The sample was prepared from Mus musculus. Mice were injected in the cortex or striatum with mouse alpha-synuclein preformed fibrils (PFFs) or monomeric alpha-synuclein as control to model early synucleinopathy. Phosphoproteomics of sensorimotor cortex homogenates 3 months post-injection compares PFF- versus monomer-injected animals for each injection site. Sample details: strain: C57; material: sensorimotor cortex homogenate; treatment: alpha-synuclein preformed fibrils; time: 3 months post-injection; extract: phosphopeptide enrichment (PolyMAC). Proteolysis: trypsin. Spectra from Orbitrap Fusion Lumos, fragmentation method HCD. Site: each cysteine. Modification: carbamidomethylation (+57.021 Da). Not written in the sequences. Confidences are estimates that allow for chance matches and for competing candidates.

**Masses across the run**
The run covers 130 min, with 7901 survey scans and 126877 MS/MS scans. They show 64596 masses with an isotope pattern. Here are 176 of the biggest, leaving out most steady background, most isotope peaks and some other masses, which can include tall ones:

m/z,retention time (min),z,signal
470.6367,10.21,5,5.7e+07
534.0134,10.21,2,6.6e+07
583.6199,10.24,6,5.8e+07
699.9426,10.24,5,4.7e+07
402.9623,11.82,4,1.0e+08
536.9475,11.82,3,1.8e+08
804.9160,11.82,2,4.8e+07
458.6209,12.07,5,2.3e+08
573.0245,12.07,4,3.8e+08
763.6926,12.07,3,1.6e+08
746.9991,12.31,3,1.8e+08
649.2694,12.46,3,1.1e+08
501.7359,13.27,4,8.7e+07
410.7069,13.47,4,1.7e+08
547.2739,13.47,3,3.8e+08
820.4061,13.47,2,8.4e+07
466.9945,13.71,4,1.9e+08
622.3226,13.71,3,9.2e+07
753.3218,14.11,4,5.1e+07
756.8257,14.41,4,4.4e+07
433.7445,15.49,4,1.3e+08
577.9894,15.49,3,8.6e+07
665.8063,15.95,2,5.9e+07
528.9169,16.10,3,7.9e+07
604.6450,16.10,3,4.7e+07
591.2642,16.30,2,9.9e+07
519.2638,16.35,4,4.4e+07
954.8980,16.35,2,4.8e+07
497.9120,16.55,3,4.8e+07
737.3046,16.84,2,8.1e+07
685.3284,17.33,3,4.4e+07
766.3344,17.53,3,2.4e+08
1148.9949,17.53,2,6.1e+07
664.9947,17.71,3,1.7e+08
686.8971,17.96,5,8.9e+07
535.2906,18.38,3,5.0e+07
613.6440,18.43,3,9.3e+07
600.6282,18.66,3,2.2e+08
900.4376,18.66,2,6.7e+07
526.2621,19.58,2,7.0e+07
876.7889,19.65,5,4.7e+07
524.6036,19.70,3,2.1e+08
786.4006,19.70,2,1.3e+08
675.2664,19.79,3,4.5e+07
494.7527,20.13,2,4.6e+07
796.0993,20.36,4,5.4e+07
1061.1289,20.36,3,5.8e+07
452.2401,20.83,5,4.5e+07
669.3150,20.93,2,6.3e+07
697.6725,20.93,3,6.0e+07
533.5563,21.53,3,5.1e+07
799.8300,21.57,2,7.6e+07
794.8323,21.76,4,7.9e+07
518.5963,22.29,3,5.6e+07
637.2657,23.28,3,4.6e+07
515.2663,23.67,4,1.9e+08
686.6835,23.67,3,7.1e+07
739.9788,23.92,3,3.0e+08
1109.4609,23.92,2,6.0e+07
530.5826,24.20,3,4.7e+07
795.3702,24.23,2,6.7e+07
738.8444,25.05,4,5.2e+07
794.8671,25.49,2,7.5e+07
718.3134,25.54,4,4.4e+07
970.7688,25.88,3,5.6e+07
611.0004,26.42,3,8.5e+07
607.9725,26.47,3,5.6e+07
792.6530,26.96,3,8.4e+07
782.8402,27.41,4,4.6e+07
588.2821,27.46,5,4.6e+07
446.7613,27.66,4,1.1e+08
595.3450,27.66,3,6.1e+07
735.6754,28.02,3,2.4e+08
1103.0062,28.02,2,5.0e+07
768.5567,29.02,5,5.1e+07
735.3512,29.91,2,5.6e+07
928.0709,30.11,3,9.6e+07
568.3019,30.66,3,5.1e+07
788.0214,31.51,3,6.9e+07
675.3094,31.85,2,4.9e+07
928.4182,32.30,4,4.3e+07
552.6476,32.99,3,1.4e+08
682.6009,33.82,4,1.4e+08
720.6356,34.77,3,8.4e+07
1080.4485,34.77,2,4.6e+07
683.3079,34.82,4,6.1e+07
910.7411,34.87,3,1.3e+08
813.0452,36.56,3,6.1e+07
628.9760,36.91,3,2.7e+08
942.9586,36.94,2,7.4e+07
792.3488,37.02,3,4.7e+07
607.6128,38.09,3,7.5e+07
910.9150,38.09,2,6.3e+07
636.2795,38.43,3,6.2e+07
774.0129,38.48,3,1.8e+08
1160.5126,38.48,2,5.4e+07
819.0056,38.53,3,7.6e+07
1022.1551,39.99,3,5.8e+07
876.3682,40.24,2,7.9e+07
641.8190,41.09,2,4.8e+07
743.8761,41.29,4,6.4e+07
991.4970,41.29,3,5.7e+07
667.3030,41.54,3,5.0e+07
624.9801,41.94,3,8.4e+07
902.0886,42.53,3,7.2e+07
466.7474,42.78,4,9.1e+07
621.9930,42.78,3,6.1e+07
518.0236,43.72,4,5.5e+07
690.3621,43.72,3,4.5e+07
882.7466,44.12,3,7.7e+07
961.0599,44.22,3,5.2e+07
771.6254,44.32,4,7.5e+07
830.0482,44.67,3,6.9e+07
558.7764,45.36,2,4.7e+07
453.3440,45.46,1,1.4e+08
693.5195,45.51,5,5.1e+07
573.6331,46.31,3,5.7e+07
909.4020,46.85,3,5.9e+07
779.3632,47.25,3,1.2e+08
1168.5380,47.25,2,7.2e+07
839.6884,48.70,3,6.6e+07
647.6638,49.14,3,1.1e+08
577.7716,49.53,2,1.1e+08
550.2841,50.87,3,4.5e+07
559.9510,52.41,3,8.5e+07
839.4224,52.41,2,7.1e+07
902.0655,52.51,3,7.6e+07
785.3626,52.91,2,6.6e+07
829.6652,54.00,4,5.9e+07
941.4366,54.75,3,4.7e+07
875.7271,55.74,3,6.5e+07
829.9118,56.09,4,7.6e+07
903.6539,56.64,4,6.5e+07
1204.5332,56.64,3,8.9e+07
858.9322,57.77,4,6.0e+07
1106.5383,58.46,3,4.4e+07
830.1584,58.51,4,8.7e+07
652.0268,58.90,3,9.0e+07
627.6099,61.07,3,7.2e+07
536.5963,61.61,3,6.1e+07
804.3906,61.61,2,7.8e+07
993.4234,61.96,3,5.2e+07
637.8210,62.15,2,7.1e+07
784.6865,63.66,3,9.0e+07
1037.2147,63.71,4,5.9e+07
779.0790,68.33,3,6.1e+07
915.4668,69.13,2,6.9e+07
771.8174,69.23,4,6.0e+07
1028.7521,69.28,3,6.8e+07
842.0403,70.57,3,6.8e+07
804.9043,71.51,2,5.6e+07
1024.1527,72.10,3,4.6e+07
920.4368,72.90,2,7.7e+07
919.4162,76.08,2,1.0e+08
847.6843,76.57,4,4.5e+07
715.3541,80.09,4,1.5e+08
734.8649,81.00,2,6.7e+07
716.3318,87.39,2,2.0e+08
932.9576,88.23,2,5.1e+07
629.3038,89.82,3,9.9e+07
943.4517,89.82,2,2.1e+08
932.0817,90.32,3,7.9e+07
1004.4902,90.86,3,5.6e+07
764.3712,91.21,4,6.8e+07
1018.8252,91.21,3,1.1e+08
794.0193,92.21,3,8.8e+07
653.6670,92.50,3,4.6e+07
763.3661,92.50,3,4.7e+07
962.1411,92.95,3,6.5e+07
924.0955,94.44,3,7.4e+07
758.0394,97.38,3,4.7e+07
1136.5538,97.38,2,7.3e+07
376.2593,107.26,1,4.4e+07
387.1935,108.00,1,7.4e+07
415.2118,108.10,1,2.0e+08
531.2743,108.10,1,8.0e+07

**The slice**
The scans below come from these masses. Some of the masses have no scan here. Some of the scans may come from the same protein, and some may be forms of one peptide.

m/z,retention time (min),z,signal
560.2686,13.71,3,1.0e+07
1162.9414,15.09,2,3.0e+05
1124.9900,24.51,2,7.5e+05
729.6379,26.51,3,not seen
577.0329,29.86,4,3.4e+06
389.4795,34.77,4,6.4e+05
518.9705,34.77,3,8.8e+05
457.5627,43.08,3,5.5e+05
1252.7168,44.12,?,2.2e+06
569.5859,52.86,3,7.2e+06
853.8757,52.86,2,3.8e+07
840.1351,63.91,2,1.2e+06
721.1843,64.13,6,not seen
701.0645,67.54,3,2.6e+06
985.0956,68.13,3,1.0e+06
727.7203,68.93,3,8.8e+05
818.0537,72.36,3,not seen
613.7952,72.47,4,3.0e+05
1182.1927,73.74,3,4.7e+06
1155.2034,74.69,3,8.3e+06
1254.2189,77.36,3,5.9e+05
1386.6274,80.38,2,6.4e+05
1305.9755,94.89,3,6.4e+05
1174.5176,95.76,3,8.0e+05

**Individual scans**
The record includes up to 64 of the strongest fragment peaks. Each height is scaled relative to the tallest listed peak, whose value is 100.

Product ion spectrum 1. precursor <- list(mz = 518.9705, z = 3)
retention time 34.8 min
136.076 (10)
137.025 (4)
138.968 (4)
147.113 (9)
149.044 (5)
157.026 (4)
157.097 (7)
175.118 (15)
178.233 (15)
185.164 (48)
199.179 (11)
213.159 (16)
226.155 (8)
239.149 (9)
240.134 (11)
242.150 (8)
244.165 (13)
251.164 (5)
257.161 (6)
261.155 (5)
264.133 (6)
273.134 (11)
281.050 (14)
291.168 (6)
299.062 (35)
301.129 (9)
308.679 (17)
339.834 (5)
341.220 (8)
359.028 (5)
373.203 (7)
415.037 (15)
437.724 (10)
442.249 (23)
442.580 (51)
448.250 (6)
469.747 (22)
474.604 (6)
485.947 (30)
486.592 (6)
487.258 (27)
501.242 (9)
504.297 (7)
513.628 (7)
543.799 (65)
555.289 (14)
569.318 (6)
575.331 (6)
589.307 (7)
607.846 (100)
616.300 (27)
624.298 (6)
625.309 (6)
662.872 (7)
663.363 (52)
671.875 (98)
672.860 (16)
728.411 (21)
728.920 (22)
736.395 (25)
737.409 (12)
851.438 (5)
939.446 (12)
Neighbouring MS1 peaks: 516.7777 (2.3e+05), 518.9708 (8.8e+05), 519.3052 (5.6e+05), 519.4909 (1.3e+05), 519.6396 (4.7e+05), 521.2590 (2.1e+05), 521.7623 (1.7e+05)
Peak identities: {"y1": 175.118, "a2": 185.164, "b2": 213.159, "b4-H2O++": 226.155, "internal-LQ": 242.150, "y4++": 251.164, "internal-QK": 257.161, "y5++": 308.679, "b3": 341.220, "y6++": 373.203, "y7++": 437.724, "y11+++": 448.250, "y12+++": 485.947, "y8++": 487.258, "y9++": 543.799, "y10++": 607.846, "y11-H2O++": 662.872, "y11-NH3++": 663.363, "y11++": 671.875, "y12++": 728.411, "y12++ 13C": 728.920}
Plausible peptides:
- VLQKLVEEDRIGR: confident
Protein: Proline-rich transmembrane protein 2 (Prrt2, E9PUL5)

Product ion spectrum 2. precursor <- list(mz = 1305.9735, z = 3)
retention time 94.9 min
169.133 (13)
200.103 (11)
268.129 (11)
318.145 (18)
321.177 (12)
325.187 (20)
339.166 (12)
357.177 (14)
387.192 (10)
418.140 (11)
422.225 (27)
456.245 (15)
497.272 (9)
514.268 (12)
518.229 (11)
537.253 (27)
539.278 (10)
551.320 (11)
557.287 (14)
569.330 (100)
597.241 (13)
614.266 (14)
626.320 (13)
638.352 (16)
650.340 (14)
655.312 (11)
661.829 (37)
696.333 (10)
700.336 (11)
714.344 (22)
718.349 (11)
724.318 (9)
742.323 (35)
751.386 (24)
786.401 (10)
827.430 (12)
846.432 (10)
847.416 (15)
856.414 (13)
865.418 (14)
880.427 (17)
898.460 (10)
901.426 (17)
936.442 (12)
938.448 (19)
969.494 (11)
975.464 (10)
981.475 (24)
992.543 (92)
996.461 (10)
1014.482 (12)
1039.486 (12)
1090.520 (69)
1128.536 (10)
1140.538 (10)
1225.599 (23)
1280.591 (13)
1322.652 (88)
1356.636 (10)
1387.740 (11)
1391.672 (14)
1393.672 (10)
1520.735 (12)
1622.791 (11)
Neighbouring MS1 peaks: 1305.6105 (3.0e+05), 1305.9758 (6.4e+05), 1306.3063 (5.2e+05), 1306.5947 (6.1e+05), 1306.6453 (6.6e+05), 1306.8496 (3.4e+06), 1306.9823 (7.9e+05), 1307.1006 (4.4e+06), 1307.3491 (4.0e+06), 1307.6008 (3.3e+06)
Peak identities: {"internal-PVQ": 325.187, "internal-PSTA": 357.177, "b3": 418.140, "internal-PSTAV": 456.245, "internal-TTWE": 518.229, "y10-NH3++": 537.253, "y5-H2O": 551.320, "y5": 569.330, "b5-NH3": 597.241, "b5": 614.266, "y6-H3PO4": 638.352, "internal-PVTTWE": 714.344, "b6-H2O": 724.318, "b6": 742.323, "y8": 936.442, "b8": 938.448, "y9-H2O": 975.464, "y19-H2O++": 981.475, "y10-H3PO4": 992.543, "b9": 1039.486, "y10": 1090.520, "b10": 1140.538, "y14": 1520.735}
Plausible peptides:
- QCEPVQPVTTWEIASLPSTAVTSETLPGSLS[+79.9663]PPVEK: fairly confident
Protein: Disks large homolog 1 (Dlg1, Q811D0)

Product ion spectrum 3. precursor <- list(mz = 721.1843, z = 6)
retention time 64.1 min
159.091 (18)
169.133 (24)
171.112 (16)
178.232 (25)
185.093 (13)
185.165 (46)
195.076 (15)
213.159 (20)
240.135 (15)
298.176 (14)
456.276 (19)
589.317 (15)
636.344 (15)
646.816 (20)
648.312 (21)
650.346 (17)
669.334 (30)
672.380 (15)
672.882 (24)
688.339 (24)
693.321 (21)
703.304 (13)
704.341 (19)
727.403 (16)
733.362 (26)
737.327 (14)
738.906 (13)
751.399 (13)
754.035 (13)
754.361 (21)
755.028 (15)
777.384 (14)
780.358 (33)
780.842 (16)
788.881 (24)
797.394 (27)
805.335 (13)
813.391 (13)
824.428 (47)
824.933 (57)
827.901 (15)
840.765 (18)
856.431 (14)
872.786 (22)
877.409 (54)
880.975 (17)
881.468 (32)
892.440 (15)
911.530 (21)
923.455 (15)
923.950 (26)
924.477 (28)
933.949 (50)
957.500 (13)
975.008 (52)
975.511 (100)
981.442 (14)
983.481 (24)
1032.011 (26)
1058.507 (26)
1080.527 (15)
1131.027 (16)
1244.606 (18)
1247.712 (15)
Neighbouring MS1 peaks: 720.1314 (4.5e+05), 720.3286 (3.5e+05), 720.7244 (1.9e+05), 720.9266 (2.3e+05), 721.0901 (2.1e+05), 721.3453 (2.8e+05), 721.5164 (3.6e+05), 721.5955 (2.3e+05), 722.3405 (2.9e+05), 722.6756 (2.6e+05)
Peak identities: {"W immonium": 159.091, "b3-H2O++": 185.093, "b2-H2O": 240.135, "internal-TPV": 298.176, "y12++": 589.317, "y6-H2O": 636.344, "b16+++": 648.312, "y13++": 669.334, "y19+++": 688.339, "y14++": 733.362, "b19+++": 754.035, "y15-NH3++": 788.881, "y15++": 797.394, "y16++": 877.409, "b15++": 923.455, "b15++ 13C": 923.950, "y17++": 933.949, "y18++": 983.481, "y19++": 1032.011}
Plausible peptides:
- KEEKPEVQS[+79.9663]PVKAEWPSETPVLCQQCGGRPGVTFTSAK: fairly confident
Protein: (E3-independent) E2 ubiquitin-conjugating enzyme UBE2O (Ube2o, Q6ZPJ3)

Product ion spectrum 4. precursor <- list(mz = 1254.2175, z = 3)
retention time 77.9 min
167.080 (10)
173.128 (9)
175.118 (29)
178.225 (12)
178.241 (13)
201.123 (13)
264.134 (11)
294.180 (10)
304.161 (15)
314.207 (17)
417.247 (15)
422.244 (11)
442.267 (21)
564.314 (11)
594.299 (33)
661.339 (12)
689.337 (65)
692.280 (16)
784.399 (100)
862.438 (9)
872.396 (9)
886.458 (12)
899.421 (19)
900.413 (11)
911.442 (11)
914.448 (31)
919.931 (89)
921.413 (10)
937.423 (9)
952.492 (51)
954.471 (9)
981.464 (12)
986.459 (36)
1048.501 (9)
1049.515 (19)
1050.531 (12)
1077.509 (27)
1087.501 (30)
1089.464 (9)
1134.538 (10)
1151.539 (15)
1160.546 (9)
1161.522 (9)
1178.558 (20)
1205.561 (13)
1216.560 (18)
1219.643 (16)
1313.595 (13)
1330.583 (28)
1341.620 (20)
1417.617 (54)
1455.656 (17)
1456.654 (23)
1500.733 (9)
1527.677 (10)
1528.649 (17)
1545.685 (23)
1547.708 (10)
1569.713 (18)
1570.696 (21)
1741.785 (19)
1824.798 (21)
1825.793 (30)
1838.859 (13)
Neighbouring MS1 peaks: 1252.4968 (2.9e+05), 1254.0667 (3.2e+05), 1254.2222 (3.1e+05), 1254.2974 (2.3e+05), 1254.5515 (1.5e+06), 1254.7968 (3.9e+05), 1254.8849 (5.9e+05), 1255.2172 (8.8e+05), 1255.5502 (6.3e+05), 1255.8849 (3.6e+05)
Peak identities: {"y1": 175.118, "internal-PPV": 294.180, "y2": 304.161, "y3": 417.247, "y4": 564.314, "a6": 661.339, "b6": 689.337, "y6": 784.399, "a8": 886.458, "y7": 899.421, "b8": 914.448, "y8": 986.459, "a9": 1049.515, "b9": 1077.509, "b10-H2O": 1160.546, "b10-NH3": 1161.522, "b10": 1178.558, "b11": 1341.620, "b12": 1455.656, "b12 13C": 1456.654, "y13-H3PO4": 1527.677, "b13": 1569.713, "b15-H2O": 1824.798, "b15-NH3": 1825.793}
Plausible peptides:
- RPYTGNPQYTYNNWSPPVQSNET[+79.9663]SN[+0.9840]GYFLER: fairly confident
Protein: Ubiquitin carboxyl-terminal hydrolase 9X (Usp9x, P70398)

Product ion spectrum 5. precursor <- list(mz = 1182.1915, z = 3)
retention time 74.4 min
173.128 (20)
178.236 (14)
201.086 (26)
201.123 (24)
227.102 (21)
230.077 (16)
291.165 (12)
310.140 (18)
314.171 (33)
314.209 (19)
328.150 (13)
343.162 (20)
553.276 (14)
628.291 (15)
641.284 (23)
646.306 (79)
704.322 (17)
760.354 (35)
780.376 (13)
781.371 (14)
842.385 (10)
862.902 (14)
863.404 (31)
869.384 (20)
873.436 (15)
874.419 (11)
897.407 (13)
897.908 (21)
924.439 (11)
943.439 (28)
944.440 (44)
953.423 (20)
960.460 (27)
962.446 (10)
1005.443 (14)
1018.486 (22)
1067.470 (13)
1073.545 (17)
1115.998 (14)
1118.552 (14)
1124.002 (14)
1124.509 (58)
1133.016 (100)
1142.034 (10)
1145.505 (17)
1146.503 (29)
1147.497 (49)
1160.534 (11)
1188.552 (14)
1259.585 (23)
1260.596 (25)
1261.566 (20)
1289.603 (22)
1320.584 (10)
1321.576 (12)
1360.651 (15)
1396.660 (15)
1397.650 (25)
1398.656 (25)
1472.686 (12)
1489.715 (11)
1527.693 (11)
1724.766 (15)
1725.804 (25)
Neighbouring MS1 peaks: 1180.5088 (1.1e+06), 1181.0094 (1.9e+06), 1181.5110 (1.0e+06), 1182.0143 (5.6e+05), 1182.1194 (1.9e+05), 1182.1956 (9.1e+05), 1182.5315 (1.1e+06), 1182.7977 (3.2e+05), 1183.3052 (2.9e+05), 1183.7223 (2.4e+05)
Peak identities: {"b2": 201.086, "y3": 291.165, "internal-PET-H2O": 310.140, "b3": 314.171, "internal-LSL": 314.209, "internal-PET": 328.150, "y6-H2O": 628.291, "y6": 646.306, "y7": 760.354, "y8": 873.436, "b9-H2O": 924.439, "y9-NH3": 943.439, "y9-NH3 13C": 944.440, "y9": 960.460, "y10": 1073.545, "y11": 1188.552, "y12": 1289.603, "y13": 1360.651}
Plausible peptides:
- AELAPETTET[+79.9663]PVET[+79.9663]PETVQATDLSLNPEEGSK picked at isotope +1: doubtful
- AELAPET[+79.9663]TETPVET[+79.9663]PETVQATDLSLNPEEGSK picked at isotope +1: doubtful
- AELAPETT[+79.9663]ETPVET[+79.9663]PETVQATDLSLNPEEGSK picked at isotope +1: doubtful
- AELAPET[+79.9663]TET[+79.9663]PVETPETVQATDLSLNPEEGSK picked at isotope +1: doubtful
Same sequence; the site is what is uncertain.
Protein: Proline-rich transmembrane protein 2 (Prrt2, E9PUL5), if the peptide is right

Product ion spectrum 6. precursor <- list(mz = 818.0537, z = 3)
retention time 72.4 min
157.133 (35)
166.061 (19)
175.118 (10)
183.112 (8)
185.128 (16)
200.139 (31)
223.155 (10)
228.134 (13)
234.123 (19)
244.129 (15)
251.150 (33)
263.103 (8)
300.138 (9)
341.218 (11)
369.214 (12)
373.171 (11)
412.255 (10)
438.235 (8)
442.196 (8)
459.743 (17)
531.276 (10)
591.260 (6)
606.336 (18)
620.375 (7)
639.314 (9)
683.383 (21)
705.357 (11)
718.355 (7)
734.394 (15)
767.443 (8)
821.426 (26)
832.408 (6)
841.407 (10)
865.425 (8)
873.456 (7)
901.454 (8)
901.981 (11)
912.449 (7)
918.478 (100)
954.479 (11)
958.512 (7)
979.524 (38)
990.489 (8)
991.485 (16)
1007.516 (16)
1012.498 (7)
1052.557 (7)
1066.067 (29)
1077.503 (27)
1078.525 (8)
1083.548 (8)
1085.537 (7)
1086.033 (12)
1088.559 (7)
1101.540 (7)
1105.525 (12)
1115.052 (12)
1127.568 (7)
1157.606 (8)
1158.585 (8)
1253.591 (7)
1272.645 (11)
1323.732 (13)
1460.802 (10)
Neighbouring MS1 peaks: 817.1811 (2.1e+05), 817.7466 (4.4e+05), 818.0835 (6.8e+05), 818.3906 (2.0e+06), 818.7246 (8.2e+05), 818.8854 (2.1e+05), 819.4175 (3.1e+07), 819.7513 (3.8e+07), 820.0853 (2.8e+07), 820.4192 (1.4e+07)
Peak identities: {"a2": 157.133, "y1": 175.118, "b2": 185.128, "y8++": 459.743, "y5": 606.336, "y6": 734.394, "y7": 821.426, "y8-NH3": 901.454, "y8": 918.478, "y17-H3PO4++": 954.479, "y19-H3PO4++": 1085.537, "y19-H3PO4++ 13C": 1086.033, "y11-H3PO4": 1157.606}
Plausible peptides:
- ALFDYDKTKDS[+79.9663]GLPSQGLNFR: fairly confident
- ALFDYDKT[+79.9663]KDSGLPSQGLNFR: doubtful
Same sequence; the site is what is uncertain.
Protein: Disks large homolog 1 (Dlg1, Q811D0)

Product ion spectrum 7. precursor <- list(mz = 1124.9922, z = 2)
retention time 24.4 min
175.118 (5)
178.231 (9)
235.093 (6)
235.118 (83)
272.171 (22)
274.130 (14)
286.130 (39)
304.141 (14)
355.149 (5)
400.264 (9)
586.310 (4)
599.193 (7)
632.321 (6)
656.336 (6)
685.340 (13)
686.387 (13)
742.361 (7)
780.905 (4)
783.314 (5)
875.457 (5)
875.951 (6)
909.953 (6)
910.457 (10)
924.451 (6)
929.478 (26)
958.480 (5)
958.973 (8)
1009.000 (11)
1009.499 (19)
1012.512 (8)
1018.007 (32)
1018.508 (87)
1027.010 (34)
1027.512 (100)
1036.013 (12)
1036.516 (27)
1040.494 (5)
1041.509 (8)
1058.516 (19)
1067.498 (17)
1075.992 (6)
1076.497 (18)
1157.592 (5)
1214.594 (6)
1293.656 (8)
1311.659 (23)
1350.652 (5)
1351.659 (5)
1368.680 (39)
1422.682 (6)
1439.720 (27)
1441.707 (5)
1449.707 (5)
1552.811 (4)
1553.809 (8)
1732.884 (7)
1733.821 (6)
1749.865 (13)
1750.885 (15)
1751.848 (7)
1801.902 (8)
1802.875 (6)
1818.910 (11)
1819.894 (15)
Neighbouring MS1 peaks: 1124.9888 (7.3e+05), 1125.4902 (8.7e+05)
Peak identities: {"y1": 175.118, "b2": 235.118, "y2": 272.171, "b3-H3PO4": 304.141, "y3": 400.264, "b5-H3PO4": 599.193, "y13++": 656.336, "y6": 686.387, "b7-H3PO4": 783.314, "y18-H3PO4++": 875.457, "y18-H3PO4++ 13C": 875.951, "y9": 929.478, "y10-H2O": 1040.494, "y10": 1058.516, "p-H3PO4++": 1075.992, "y11": 1157.592, "y12": 1214.594, "y13-H2O": 1293.656, "y13": 1311.659, "y14-NH3": 1351.659, "y14": 1368.680, "y15-NH3": 1422.682, "y15": 1439.720, "y16": 1552.811, "y18-H3PO4": 1749.865}
Plausible peptides:
- HPS[+79.9663]S[+79.9663]QLAGPGVEGGEGTQKPR: confident
Protein: Proline-rich transmembrane protein 2 (Prrt2, E9PUL5)

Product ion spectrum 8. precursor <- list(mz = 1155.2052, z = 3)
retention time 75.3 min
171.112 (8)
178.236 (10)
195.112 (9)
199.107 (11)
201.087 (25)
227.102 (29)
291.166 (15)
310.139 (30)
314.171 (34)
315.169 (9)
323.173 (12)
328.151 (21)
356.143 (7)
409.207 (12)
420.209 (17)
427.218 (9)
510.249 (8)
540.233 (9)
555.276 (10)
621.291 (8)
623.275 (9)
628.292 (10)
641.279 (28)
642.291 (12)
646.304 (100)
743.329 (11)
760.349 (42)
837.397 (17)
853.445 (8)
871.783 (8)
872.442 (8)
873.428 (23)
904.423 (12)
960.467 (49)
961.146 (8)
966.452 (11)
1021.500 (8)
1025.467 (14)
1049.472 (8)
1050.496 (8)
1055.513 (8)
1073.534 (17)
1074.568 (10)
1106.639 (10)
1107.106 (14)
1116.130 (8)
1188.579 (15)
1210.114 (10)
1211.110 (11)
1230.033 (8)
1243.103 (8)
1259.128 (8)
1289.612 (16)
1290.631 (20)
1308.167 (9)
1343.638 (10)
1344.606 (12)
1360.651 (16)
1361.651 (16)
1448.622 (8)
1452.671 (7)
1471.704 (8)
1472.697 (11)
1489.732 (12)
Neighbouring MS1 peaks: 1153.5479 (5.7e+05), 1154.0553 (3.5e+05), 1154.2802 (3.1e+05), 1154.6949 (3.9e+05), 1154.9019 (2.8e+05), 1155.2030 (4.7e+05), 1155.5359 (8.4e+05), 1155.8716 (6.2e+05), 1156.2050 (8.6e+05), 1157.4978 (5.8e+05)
Peak identities: {"internal-TP-CO": 171.112, "internal-TP": 199.107, "b2": 201.087, "internal-PE": 227.102, "y3": 291.166, "internal-PET-H2O": 310.139, "b3": 314.171, "internal-PET": 328.151, "internal-PEE": 356.143, "y4": 420.209, "internal-PVET": 427.218, "internal-PETVQ": 555.276, "y6-H2O": 628.292, "y6": 646.304, "y7-NH3": 743.329, "y7": 760.349, "y8": 873.428, "y9": 960.467, "b10-H3PO4": 1025.467, "y10": 1073.534, "y11": 1188.579, "y12": 1289.612, "y13-NH3": 1343.638, "y13": 1360.651, "y13 13C": 1361.651, "b13": 1448.622, "y14-NH3": 1471.704, "y14-NH3 13C": 1472.697}
Plausible peptides:
- AELAPETTET[+79.9663]PVETPETVQATDLSLNPEEGSK: tentative
- AELAPET[+79.9663]TETPVETPETVQATDLSLNPEEGSK: doubtful
- AELAPETT[+79.9663]ETPVETPETVQATDLSLNPEEGSK: doubtful
- AELAPETTETPVET[+79.9663]PETVQATDLSLNPEEGSK: doubtful
Same sequence; the site is what is uncertain.
Protein: Proline-rich transmembrane protein 2 (Prrt2, E9PUL5)

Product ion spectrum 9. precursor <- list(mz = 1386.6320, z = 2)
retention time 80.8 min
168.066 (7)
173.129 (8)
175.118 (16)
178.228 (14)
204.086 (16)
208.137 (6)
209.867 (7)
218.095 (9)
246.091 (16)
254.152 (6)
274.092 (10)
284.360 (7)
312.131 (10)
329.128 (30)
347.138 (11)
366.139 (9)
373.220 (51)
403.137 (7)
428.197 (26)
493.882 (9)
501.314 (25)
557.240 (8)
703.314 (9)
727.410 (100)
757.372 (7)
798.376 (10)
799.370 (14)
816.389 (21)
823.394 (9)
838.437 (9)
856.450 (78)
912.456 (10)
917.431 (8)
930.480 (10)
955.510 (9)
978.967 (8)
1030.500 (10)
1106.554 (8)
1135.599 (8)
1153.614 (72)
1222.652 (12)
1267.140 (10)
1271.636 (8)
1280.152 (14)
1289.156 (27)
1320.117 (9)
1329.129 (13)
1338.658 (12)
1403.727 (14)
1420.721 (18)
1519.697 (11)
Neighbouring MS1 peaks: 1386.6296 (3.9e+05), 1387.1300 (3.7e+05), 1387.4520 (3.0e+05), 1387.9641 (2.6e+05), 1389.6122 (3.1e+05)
Peak identities: {"y1": 175.118, "a2": 218.095, "b2": 246.091, "b3-H2O": 329.128, "b3": 347.138, "y3": 373.220, "b4-H2O": 428.197, "y4": 501.314, "b5-H2O": 557.240, "b6": 703.314, "y6": 727.410, "b7-H2O": 798.376, "b7-NH3": 799.370, "b7": 816.389, "y7-H2O": 838.437, "y7": 856.450, "b8-NH3": 912.456, "y8": 955.510, "y10-H2O": 1135.599, "y10": 1153.614, "y11-H3PO4": 1222.652, "y13-H3PO4": 1420.721}
Plausible peptides:
- NMTVEQLLTGS[+79.9663]PTS[+79.9663]PTVEPEKPTR: leaning
- NMTVEQLLT[+79.9663]GSPTS[+79.9663]PTVEPEKPTR: doubtful
Same sequence; the site is what is uncertain.
Protein: (E3-independent) E2 ubiquitin-conjugating enzyme UBE2O (Ube2o, Q6ZPJ3)

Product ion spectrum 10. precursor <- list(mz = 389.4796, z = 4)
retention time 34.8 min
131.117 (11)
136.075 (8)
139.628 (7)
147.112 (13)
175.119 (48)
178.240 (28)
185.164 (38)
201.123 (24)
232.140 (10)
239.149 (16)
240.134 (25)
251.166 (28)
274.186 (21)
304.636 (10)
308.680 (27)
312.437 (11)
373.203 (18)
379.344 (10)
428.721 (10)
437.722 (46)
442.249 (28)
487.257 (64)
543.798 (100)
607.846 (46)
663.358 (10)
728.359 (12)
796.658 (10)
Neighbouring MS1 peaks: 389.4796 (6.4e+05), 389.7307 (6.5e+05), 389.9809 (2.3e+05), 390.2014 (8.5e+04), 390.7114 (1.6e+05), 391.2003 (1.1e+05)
Same neutral mass as scan 1, at another charge and at about the same time. Recurring here: that scan's y1, y4++, y5++, y6++, y7++, y8++, y9++ and y10++.
Peak identities: {"y1": 175.119, "a2": 185.164, "y2": 232.140, "y4++": 251.166, "y5++": 308.680, "y6++": 373.203, "y7-H2O++": 428.721, "y7++": 437.722, "y8++": 487.257, "y9++": 543.798, "y10++": 607.846, "y11-NH3++": 663.358}
Plausible peptides:
- VLQKLVEEDRIGR: confident
Protein: Proline-rich transmembrane protein 2 (Prrt2, E9PUL5)

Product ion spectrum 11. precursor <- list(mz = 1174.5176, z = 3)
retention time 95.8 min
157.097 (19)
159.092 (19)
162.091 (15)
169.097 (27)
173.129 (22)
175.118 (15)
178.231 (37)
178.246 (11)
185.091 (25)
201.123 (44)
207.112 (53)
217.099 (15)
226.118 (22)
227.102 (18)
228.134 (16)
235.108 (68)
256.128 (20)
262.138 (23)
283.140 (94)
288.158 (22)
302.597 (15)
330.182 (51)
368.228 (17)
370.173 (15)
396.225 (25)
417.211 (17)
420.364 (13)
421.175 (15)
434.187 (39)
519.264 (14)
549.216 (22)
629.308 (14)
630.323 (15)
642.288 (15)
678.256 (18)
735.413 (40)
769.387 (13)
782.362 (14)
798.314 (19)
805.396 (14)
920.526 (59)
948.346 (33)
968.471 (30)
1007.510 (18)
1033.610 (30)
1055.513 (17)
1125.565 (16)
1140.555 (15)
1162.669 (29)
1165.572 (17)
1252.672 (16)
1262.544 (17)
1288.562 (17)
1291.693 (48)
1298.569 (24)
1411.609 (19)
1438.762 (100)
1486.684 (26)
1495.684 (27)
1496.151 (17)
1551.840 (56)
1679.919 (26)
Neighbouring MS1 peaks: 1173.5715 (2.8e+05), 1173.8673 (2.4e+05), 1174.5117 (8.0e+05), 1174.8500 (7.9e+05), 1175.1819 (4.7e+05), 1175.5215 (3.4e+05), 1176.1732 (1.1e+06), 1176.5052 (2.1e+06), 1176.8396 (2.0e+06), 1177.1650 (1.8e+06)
Peak identities: {"y1": 175.118, "y7": 735.413, "y9": 920.526, "y10": 1033.610, "y12": 1291.693, "y13": 1438.762, "y14": 1551.840}
Plausible peptides:
- M[+15.9949]AS[+79.9663]TTT[+79.9663]CTRFTDEYQLFEELGKGAFSVVR picked at isotope +1: doubtful
- M[+15.9949]AS[+79.9663]TT[+79.9663]TCTRFTDEYQLFEELGKGAFSVVR picked at isotope +1: doubtful
- M[+15.9949]AS[+79.9663]T[+79.9663]TTCTRFTDEYQLFEELGKGAFSVVR picked at isotope +1: doubtful
- M[+15.9949]AS[+79.9663]TTTCTRFT[+79.9663]DEYQLFEELGKGAFSVVR picked at isotope +1: doubtful
Same sequence; the site is what is uncertain.
Protein: Calcium/calmodulin-dependent protein kinase type II subunit delta (Camk2d, Q6PHZ2), if the peptide is right

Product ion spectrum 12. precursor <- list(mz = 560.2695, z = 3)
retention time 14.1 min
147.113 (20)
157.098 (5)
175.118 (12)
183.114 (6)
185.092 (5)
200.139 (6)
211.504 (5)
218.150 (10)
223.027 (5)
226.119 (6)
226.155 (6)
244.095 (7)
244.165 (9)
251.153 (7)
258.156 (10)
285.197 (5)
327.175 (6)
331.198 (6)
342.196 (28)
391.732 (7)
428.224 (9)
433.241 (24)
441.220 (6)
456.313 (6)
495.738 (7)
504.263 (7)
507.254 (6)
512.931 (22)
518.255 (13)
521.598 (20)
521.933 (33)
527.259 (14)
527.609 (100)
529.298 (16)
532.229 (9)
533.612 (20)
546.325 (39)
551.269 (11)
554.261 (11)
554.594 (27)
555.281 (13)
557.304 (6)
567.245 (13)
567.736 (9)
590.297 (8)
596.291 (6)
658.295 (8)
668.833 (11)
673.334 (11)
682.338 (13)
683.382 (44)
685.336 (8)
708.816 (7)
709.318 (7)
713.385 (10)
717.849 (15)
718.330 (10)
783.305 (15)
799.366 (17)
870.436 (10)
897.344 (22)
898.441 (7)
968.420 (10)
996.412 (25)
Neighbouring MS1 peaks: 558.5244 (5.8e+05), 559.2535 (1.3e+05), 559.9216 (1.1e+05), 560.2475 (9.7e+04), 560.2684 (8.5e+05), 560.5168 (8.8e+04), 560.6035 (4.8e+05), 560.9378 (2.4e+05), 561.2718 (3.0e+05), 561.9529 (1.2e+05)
Peak identities: {"y1": 147.113, "y2-H2O": 200.139, "y2": 218.150, "internal-EN": 244.095, "b2": 258.156, "b3-H3PO4": 327.175, "y6++": 342.196, "y7++": 391.732, "b4-H3PO4": 428.224, "y4": 433.241, "y9-H2O++": 504.263, "b9-H3PO4++": 518.255, "p-H3PO4+++": 527.609, "y5-NH3": 529.298, "y5": 546.325, "p-H2O+++": 554.261, "p-NH3+++": 554.594, "b9++": 567.245, "b11-H2O++": 658.295, "b12-H3PO4++": 682.338, "y6": 683.382, "b6-H3PO4": 685.336, "b13-H3PO4++": 717.849, "b6": 783.305, "b7-H3PO4": 799.366, "b7": 897.344, "b8-H3PO4": 898.441, "a8": 968.420, "b8": 996.412}
Plausible peptides:
- RTS[+79.9663]TQENVHLSQAK: leaning
- RTST[+79.9663]QENVHLSQAK: doubtful
Same sequence; the site is what is uncertain.
Protein: Membrane-bound glycerophospholipid O-acyltransferase 2 (Mboat2, Q8R3I2)

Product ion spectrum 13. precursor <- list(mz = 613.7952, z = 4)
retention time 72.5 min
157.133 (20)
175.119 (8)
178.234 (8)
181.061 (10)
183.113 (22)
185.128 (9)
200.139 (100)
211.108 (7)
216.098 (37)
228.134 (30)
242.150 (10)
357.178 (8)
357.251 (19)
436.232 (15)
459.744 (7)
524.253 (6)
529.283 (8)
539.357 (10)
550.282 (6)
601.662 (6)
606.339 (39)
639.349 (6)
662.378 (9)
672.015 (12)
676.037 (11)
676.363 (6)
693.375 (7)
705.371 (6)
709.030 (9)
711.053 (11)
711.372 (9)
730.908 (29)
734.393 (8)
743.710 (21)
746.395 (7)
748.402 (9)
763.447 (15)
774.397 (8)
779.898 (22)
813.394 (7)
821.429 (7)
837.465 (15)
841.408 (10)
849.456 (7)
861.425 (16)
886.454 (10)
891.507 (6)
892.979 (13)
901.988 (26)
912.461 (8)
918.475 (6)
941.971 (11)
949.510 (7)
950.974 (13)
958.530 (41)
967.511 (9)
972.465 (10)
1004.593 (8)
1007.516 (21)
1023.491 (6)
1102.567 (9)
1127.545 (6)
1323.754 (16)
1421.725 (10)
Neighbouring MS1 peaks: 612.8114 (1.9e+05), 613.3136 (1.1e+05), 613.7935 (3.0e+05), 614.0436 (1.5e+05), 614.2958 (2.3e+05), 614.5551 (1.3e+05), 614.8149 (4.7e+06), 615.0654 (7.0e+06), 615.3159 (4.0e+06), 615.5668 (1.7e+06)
Peak identities: {"a2": 157.133, "y1": 175.119, "b2": 185.128, "y3": 436.232, "y8++": 459.744, "y5": 606.339, "y6": 734.393, "y7": 821.429, "y8": 918.475}
Plausible peptides:
- ALFDY[+79.9663]DKTKDSGLPSQGLNFR: tentative
- ALFDYDKTKDS[+79.9663]GLPSQGLNFR: doubtful
- ALFDYDKT[+79.9663]KDSGLPSQGLNFR: doubtful
Same sequence; the site is what is uncertain.
Protein: Disks large homolog 1 (Dlg1, Q811D0)

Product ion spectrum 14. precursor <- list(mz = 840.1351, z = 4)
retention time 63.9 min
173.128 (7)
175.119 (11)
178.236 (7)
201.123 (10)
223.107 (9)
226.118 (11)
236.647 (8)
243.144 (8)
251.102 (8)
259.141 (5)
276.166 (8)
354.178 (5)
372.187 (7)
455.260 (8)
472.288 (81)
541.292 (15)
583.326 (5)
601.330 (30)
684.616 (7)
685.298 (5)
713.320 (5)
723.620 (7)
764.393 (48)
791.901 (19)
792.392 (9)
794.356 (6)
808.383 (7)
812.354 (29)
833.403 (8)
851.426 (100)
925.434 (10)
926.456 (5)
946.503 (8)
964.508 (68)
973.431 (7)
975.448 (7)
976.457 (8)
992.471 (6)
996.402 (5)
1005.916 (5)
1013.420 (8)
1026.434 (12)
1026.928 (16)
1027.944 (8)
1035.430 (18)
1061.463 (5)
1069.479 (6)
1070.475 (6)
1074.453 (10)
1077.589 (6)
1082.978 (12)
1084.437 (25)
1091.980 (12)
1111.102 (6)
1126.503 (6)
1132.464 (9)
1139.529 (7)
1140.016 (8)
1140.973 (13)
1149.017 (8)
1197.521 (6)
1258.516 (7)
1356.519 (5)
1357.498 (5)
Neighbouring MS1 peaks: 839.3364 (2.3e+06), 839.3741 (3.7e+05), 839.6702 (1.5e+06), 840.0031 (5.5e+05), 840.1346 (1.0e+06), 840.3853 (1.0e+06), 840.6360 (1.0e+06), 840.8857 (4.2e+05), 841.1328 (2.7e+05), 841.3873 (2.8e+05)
Peak identities: {"internal-LS-CO": 173.128, "y1": 175.119, "internal-LS": 201.123, "internal-SY-CO": 223.107, "b2-NH3": 226.118, "y4++": 236.647, "b2": 243.144, "internal-SY": 251.102, "y2-NH3": 259.141, "y2": 276.166, "b3-H2O": 354.178, "b3": 372.187, "y4-NH3": 455.260, "y4": 472.288, "y5-H2O": 583.326, "y5": 601.330, "y6": 764.393, "y7-H2O": 833.403, "y7": 851.426, "y8-H2O": 946.503, "y8": 964.508, "b8": 973.431, "b18-H3PO4++": 1035.430, "b9": 1074.453, "y9": 1077.589, "b18++": 1084.437, "b19-H3PO4++": 1091.980, "b19-NH3++": 1132.464, "b19++": 1140.973, "b20++": 1197.521, "b11-H3PO4": 1258.516}
Plausible peptides:
- NKEQSEQETS[+79.9663]DPERGQEDLILSYEPVTR: leaning
- NKEQS[+79.9663]EQETSDPERGQEDLILSYEPVTR: doubtful
- NKEQSEQET[+79.9663]SDPERGQEDLILSYEPVTR: doubtful
Same sequence; the site is what is uncertain.
Protein: Discs large MAGUK scaffold protein 2 (Dlg2, E9Q2L2)

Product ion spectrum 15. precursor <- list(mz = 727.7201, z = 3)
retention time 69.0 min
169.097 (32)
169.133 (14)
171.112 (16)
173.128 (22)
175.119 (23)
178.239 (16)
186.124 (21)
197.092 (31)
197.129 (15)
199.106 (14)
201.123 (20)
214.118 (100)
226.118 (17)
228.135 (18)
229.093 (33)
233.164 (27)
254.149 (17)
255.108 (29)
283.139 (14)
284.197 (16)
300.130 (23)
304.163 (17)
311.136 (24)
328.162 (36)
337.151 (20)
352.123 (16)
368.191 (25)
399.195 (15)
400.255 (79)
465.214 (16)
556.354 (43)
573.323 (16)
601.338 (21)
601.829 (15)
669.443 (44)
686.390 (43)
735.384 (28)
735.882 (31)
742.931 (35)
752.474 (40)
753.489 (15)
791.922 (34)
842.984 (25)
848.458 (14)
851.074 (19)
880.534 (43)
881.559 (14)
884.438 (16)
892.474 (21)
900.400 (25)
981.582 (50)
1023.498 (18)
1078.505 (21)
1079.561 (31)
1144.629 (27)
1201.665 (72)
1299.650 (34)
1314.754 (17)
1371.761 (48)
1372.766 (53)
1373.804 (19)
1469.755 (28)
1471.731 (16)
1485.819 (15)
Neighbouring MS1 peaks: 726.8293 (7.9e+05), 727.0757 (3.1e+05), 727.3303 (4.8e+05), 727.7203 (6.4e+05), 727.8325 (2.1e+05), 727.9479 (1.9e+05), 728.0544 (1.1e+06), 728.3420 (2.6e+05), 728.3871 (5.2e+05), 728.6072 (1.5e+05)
Peak identities: {"internal-IG": 171.112, "internal-SL-CO": 173.128, "a2": 186.124, "b2-NH3": 197.092, "internal-SL": 201.123, "b2": 214.118, "internal-GLG": 228.135, "internal-NN": 229.093, "internal-PGV": 254.149, "internal-LIG": 284.197, "internal-NNA": 300.130, "b3-NH3": 311.136, "b3": 328.162, "b4": 399.195, "y4": 400.255, "y5": 556.354, "y11-H3PO4++": 601.338, "y6": 669.443, "y13-H3PO4++": 686.390, "y13++": 735.384, "y13++ 13C": 735.882, "y14-H3PO4++": 742.931, "y7-H3PO4": 752.474, "y14++": 791.922, "y16-H3PO4++": 842.984, "y15++": 848.458, "y8-H3PO4": 880.534, "y9-H3PO4": 981.582, "y9": 1079.561, "y10-H3PO4": 1144.629, "y11-H3PO4": 1201.665, "y11": 1299.650, "y12-H3PO4": 1314.754, "y13-H3PO4": 1371.761, "y13-H3PO4 13C": 1372.766, "y13": 1469.755}
Plausible peptides:
- VNNASLIGLGYTQT[+79.9663]LRPGVK: confident
Protein: Non-selective voltage-gated ion channel VDAC3 (Vdac3, Q60931)

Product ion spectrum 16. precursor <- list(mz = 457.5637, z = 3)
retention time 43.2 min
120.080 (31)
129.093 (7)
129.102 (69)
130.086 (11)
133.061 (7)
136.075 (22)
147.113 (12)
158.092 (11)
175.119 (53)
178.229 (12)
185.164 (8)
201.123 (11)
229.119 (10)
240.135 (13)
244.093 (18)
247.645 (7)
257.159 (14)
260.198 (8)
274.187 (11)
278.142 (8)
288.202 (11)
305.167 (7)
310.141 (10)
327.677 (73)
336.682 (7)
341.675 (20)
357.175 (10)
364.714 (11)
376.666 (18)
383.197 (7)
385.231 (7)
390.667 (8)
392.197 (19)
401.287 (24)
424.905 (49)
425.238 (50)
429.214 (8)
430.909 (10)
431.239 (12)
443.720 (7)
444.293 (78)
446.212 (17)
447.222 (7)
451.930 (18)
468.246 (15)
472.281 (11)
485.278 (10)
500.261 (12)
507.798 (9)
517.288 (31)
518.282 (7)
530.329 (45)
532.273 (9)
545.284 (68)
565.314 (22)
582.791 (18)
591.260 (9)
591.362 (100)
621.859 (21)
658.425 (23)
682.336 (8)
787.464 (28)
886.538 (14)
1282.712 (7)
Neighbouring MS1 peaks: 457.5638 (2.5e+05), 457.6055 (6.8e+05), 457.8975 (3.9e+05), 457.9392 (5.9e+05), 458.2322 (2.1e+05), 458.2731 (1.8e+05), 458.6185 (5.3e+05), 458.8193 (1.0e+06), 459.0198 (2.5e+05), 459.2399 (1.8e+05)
Peak identities: {"F immonium": 120.080, "Y immonium": 136.075, "y1-NH3": 158.092, "y1": 175.119, "y2-NH3": 257.159, "y2": 274.187, "b6-H3PO4++": 341.675, "y6++": 364.714, "p-H3PO4+++": 424.905, "p-H3PO4+++ 13C": 425.238, "b8-H3PO4++": 443.720, "y4": 444.293, "b4-H3PO4": 446.212, "b9-H3PO4++": 500.261, "b5-H3PO4": 545.284, "y5": 591.362, "b6-H3PO4": 682.336}
Plausible peptides:
- YRGS[+79.9663]VHFGLVR: leaning
Protein: (E3-independent) E2 ubiquitin-conjugating enzyme UBE2O (Ube2o, Q6ZPJ3), if the peptide is right
Likely also present: KLDQVEKELLR, 3+, precursor 457.61. Ions: y2 288.202, y3 401.287, y4 530.329, y5 658.425, y6 787.464, y7 886.538

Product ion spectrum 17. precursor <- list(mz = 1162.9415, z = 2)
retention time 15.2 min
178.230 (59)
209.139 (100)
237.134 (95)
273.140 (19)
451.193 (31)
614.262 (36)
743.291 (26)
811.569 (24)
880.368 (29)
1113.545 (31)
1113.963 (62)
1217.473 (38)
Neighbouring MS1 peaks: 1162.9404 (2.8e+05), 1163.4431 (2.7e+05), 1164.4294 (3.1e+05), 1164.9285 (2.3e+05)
Peak identities: {"a2": 209.139, "b2": 237.134, "y4": 451.193, "y5": 614.262, "y6": 743.291, "y7": 880.368, "p-H3PO4++": 1113.963, "y10": 1217.473}
Plausible peptides:
- HVTSNAS[+79.9663]DSESSYHEYGCSK: doubtful
- HVTS[+79.9663]NASDSESSYHEYGCSK: doubtful
- HVT[+79.9663]SNASDSESSYHEYGCSK: doubtful
- HVTSNASDS[+79.9663]ESSYHEYGCSK: doubtful
Same sequence; the site is what is uncertain.
Protein: a variant or close relative of Disks large homolog 1 (Dlg1, Q811D0), if the peptide is right

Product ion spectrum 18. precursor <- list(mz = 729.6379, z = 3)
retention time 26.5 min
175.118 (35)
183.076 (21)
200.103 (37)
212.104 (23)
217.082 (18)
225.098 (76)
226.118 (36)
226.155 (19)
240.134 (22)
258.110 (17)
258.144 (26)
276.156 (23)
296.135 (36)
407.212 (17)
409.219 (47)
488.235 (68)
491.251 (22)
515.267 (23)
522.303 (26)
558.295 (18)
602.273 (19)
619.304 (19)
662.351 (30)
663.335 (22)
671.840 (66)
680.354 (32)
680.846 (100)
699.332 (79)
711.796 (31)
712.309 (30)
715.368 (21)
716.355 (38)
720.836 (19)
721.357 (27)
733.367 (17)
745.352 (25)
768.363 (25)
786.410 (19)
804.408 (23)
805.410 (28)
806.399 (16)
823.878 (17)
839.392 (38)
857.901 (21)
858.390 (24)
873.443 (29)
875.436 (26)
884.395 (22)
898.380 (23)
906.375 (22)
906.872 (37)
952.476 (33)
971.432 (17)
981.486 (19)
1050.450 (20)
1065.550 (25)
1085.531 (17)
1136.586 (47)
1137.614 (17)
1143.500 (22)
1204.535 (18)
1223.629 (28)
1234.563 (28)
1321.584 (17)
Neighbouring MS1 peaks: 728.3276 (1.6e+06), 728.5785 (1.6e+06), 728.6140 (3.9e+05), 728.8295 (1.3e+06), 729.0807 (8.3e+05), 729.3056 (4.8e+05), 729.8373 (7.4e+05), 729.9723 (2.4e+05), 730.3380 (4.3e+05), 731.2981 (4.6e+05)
Peak identities: {"b2-NH3": 183.076, "b2": 200.103, "y7++": 407.212, "y4": 491.251, "y5-NH3": 602.273, "y5": 619.304, "y6-NH3": 699.332, "y6": 716.355, "b18-H3PO4++": 971.432, "y9-H3PO4": 981.486}
Plausible peptides:
- AQENYEGGEEVS[+79.9663]PPQTKDQ picked at isotope +1: fairly confident
Protein: a variant or close relative of Ubiquitin carboxyl-terminal hydrolase 9X (Usp9x, P70398)

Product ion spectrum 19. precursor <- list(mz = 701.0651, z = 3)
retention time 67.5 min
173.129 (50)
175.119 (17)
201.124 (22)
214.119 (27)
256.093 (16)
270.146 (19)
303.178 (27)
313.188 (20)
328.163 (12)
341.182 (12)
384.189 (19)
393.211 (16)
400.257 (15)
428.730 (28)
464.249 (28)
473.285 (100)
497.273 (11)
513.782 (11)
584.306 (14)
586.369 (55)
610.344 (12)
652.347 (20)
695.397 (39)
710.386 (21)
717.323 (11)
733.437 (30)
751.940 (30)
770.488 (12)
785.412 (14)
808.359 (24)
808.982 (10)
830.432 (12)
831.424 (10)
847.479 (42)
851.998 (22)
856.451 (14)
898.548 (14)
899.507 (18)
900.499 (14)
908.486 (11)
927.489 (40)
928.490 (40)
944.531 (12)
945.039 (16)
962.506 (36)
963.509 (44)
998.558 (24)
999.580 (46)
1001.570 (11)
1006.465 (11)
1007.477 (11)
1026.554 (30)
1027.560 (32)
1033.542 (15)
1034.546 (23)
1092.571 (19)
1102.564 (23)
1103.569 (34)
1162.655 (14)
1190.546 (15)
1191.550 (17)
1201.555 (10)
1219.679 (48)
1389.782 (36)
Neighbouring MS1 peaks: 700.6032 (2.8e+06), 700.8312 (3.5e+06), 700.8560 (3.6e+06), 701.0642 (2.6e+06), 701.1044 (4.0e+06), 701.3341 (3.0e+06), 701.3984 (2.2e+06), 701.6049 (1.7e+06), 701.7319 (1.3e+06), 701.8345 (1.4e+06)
Against scan 15, this peptide measures about 79.96 Da lighter. The peaks in common include that scan's b2, b3 and y4. Shifted by that mass, divided by the ion's charge: scan 15's y11 to 1219.679, y13 to 1389.782, y13++ to 695.397, y14++ to 751.940.
Peak identities: {"b2": 214.119, "b3": 328.163, "y4": 400.257, "y11++": 610.344, "y13++": 695.397, "y14++": 751.940, "y7": 770.488, "y16++": 851.998, "y8": 898.548, "y18++": 944.531, "y18++ 13C": 945.039, "y19++": 1001.570, "y10": 1162.655, "y11": 1219.679, "y13": 1389.782}
Plausible peptides:
- VNNASLIGLGYTQTLRPGVK: confident
Protein: Non-selective voltage-gated ion channel VDAC3 (Vdac3, Q60931)

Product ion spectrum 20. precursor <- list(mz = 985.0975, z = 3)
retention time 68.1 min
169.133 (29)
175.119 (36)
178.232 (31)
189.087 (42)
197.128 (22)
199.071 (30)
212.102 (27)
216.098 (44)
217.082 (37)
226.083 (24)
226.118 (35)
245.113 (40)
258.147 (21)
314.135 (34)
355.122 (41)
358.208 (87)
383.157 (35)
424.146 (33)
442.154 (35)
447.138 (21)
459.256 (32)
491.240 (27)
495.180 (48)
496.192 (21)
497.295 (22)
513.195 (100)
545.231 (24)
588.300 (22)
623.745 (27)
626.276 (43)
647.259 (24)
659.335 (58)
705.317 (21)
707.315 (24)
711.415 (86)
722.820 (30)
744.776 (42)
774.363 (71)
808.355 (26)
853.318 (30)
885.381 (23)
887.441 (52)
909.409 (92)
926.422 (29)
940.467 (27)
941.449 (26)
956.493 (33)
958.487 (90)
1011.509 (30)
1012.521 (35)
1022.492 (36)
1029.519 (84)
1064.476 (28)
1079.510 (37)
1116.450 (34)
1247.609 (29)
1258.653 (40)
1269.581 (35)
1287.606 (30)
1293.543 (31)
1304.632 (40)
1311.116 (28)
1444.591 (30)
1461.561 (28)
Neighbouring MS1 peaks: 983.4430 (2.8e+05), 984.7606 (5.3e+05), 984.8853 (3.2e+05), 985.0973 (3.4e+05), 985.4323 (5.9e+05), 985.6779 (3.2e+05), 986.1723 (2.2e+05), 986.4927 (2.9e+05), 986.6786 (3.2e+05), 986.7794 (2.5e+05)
Peak identities: {"y1": 175.119, "y5": 491.240, "y7": 707.315, "y17++": 774.363, "y8": 808.355, "y9": 909.409, "y10": 1022.492, "y22-H2O++": 1064.476, "y11": 1079.510, "y13": 1247.609, "y14-NH3": 1287.606, "y14": 1304.632}
Plausible peptides:
- LPS[+79.9663]VSDENENQLAGDGPAGLTTSEGAMGR: tentative
- LPSVS[+79.9663]DENENQLAGDGPAGLTTSEGAMGR: tentative
Same sequence; the site is what is uncertain.
Protein: Consortin (Cnst, Q8CBC4)

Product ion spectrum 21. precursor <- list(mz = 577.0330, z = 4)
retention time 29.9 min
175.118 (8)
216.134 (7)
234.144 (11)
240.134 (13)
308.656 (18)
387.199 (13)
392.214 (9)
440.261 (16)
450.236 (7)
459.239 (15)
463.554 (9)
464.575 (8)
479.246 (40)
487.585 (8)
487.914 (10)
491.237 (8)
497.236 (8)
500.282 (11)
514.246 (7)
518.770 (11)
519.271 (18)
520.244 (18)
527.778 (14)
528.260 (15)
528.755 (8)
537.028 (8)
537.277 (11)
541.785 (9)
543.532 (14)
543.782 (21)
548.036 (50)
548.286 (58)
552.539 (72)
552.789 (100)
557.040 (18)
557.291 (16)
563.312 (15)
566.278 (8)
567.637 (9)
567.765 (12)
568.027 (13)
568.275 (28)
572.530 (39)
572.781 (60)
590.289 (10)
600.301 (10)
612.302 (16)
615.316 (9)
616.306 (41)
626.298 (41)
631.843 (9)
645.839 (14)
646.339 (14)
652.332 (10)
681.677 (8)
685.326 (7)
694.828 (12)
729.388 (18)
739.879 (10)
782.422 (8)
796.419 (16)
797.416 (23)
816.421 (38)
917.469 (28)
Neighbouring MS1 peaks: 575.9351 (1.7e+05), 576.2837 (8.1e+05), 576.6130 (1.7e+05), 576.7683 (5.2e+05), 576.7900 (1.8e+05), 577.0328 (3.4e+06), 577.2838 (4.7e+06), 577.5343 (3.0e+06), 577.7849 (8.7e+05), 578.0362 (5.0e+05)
Peak identities: {"y2-H2O": 216.134, "y2": 234.144, "y6++": 308.656, "y4": 392.214, "b4-H3PO4": 440.261, "y9-H2O++": 450.236, "y9++": 459.239, "b11+++": 463.554, "y5": 479.246, "b12+++": 497.236, "y14+++": 519.271, "p-H3PO4++++": 552.539, "p-H3PO4++++ 13C": 552.789, "p-H2O++++": 572.530, "p-NH3++++": 572.781, "y6": 616.306, "b10++": 626.298, "b11-H3PO4++": 645.839, "b11-H3PO4++ 13C": 646.339, "b11++": 694.828, "y7": 729.388, "b13-H3PO4++": 739.879, "b14-H3PO4++": 796.419, "y8": 816.421, "y9": 917.469}
Plausible peptides:
- T[+79.9663]RSLPDRTPFHTSLHSGTSK: tentative
- TRS[+79.9663]LPDRTPFHTSLHSGTSK: tentative
- TRSLPDRT[+79.9663]PFHTSLHSGTSK: doubtful
Same sequence; the site is what is uncertain.
Protein: Dematin (Dmtn, Q9WV69)

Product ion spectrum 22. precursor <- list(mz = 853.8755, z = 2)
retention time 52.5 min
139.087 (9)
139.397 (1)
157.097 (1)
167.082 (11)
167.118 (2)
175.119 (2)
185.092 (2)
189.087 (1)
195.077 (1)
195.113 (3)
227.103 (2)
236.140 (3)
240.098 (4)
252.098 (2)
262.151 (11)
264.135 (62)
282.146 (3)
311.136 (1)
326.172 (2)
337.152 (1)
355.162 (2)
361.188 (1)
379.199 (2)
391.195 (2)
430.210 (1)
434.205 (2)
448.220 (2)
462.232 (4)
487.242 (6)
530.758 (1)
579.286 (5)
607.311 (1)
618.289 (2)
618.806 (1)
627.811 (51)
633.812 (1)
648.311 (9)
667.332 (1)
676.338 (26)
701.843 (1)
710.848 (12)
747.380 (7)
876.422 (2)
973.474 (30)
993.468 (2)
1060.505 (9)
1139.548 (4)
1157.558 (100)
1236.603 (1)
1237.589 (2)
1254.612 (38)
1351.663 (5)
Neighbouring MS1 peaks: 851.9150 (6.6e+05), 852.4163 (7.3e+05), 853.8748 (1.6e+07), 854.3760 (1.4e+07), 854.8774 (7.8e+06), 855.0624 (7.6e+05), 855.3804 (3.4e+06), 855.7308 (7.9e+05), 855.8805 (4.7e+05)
Peak identities: {"internal-PS-CO": 157.097, "internal-PS-H2O": 167.082, "internal-PP-CO": 167.118, "y1": 175.119, "internal-PS": 185.092, "b2": 189.087, "internal-PP": 195.113, "internal-PE": 227.103, "y2": 262.151, "internal-PPS-H2O": 264.135, "internal-PPS": 282.146, "internal-PEV": 326.172, "b4-H3PO4": 355.162, "internal-PPPS": 379.199, "y3": 391.195, "y4": 462.232, "y8++": 487.242, "y9++": 530.758, "y10++": 579.286, "internal-PPSPEV": 607.311, "y11-H2O++": 618.806, "y11++": 627.811, "y5": 648.311, "y12-H2O++": 667.332, "y12++": 676.338, "y13-H3PO4++": 710.848, "y6": 747.380, "y7": 876.422, "y8": 973.474, "y9": 1060.505, "y10-H2O": 1139.548, "y10": 1157.558, "y11-H2O": 1236.603, "y11-NH3": 1237.589, "y11": 1254.612, "y12": 1351.663}
Plausible peptides:
- STS[+79.9663]PPPSPEVWAESR: confident
Protein: Dematin (Dmtn, Q9WV69)

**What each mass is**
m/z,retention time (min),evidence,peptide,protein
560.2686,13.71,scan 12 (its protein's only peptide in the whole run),RTS[+79.9663]TQENVHLSQAK (site uncertain),Mboat2 (rests on one peptide)
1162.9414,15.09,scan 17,HVTSNAS[+79.9663]DSESSYHEYGCSK (only a guess),"a variant or close relative of Dlg1, if the peptide is right"
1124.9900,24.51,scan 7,HPS[+79.9663]S[+79.9663]QLAGPGVEGGEGTQKPR,Prrt2
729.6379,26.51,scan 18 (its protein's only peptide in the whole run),AQENYEGGEEVS[+79.9663]PPQTKDQ picked at isotope +1,a variant or close relative of Usp9x (rests on one peptide)
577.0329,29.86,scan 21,T[+79.9663]RSLPDRTPFHTSLHSGTSK (site uncertain),Dmtn
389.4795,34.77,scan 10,VLQKLVEEDRIGR,Prrt2
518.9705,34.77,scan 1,VLQKLVEEDRIGR,Prrt2
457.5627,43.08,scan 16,YRGS[+79.9663]VHFGLVR (uncertain),"Ube2o, if the peptide is right"
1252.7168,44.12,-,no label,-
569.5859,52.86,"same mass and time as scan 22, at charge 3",STS[+79.9663]PPPSPEVWAESR,Dmtn
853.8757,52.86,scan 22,STS[+79.9663]PPPSPEVWAESR,Dmtn
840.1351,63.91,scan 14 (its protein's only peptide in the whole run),NKEQSEQETS[+79.9663]DPERGQEDLILSYEPVTR (site uncertain),Dlg2 (rests on one peptide)
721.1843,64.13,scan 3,KEEKPEVQS[+79.9663]PVKAEWPSETPVLCQQCGGRPGVTFTSAK,Ube2o
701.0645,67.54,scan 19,VNNASLIGLGYTQTLRPGVK,Vdac3
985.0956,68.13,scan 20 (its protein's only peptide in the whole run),LPS[+79.9663]VSDENENQLAGDGPAGLTTSEGAMGR (site uncertain),Cnst (rests on one peptide)
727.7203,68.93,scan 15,VNNASLIGLGYTQT[+79.9663]LRPGVK,Vdac3
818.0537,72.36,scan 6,ALFDYDKTKDS[+79.9663]GLPSQGLNFR (site uncertain),Dlg1
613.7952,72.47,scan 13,ALFDY[+79.9663]DKTKDSGLPSQGLNFR (site uncertain),Dlg1
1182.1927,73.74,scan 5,AELAPETTET[+79.9663]PVET[+79.9663]PETVQATDLSLNPEEGSK picked at isotope +1 (only a guess),"Prrt2, if the peptide is right"
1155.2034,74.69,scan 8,AELAPETTET[+79.9663]PVETPETVQATDLSLNPEEGSK (site uncertain),Prrt2
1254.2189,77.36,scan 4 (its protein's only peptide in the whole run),RPYTGNPQYTYNNWSPPVQSNET[+79.9663]SN[+0.9840]GYFLER,Usp9x (rests on one peptide)
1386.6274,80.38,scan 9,NMTVEQLLTGS[+79.9663]PTS[+79.9663]PTVEPEKPTR (site uncertain),Ube2o
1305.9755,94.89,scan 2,QCEPVQPVTTWEIASLPSTAVTSETLPGSLS[+79.9663]PPVEK,Dlg1
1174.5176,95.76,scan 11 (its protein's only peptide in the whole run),M[+15.9949]AS[+79.9663]TTT[+79.9663]CTRFTDEYQLFEELGKGAFSVVR picked at isotope +1 (only a guess),"Camk2d, if the peptide is right (rests on one peptide)"

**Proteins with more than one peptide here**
- Scans 1, 7, 8 and 10: 3 peptides of Proline-rich transmembrane protein 2 (Prrt2, E9PUL5). These scans cover residues 65-96, 224-236 and 252-272 of its 346 residues. Scan 5 may belong here too.
- Scans 2, 6 and 13: 2 peptides of Disks large homolog 1 (Dlg1, Q811D0). These scans cover residues 72-107 and 588-608 of its 905 residues. Scan 17 may belong here too.
- Scans 3 and 9: 2 peptides of (E3-independent) E2 ubiquitin-conjugating enzyme UBE2O (Ube2o, Q6ZPJ3). These scans cover residues 823-846 and 885-922 of its 1288 residues. Scan 16 may belong here too.
- Scans 4 and 18: 2 peptides of Ubiquitin carboxyl-terminal hydrolase 9X (Usp9x, P70398) or of its close relatives.
- Scans 21 and 22: 2 peptides of Dematin (Dmtn, Q9WV69). These scans cover residues 90-104 and 267-286 of its 405 residues.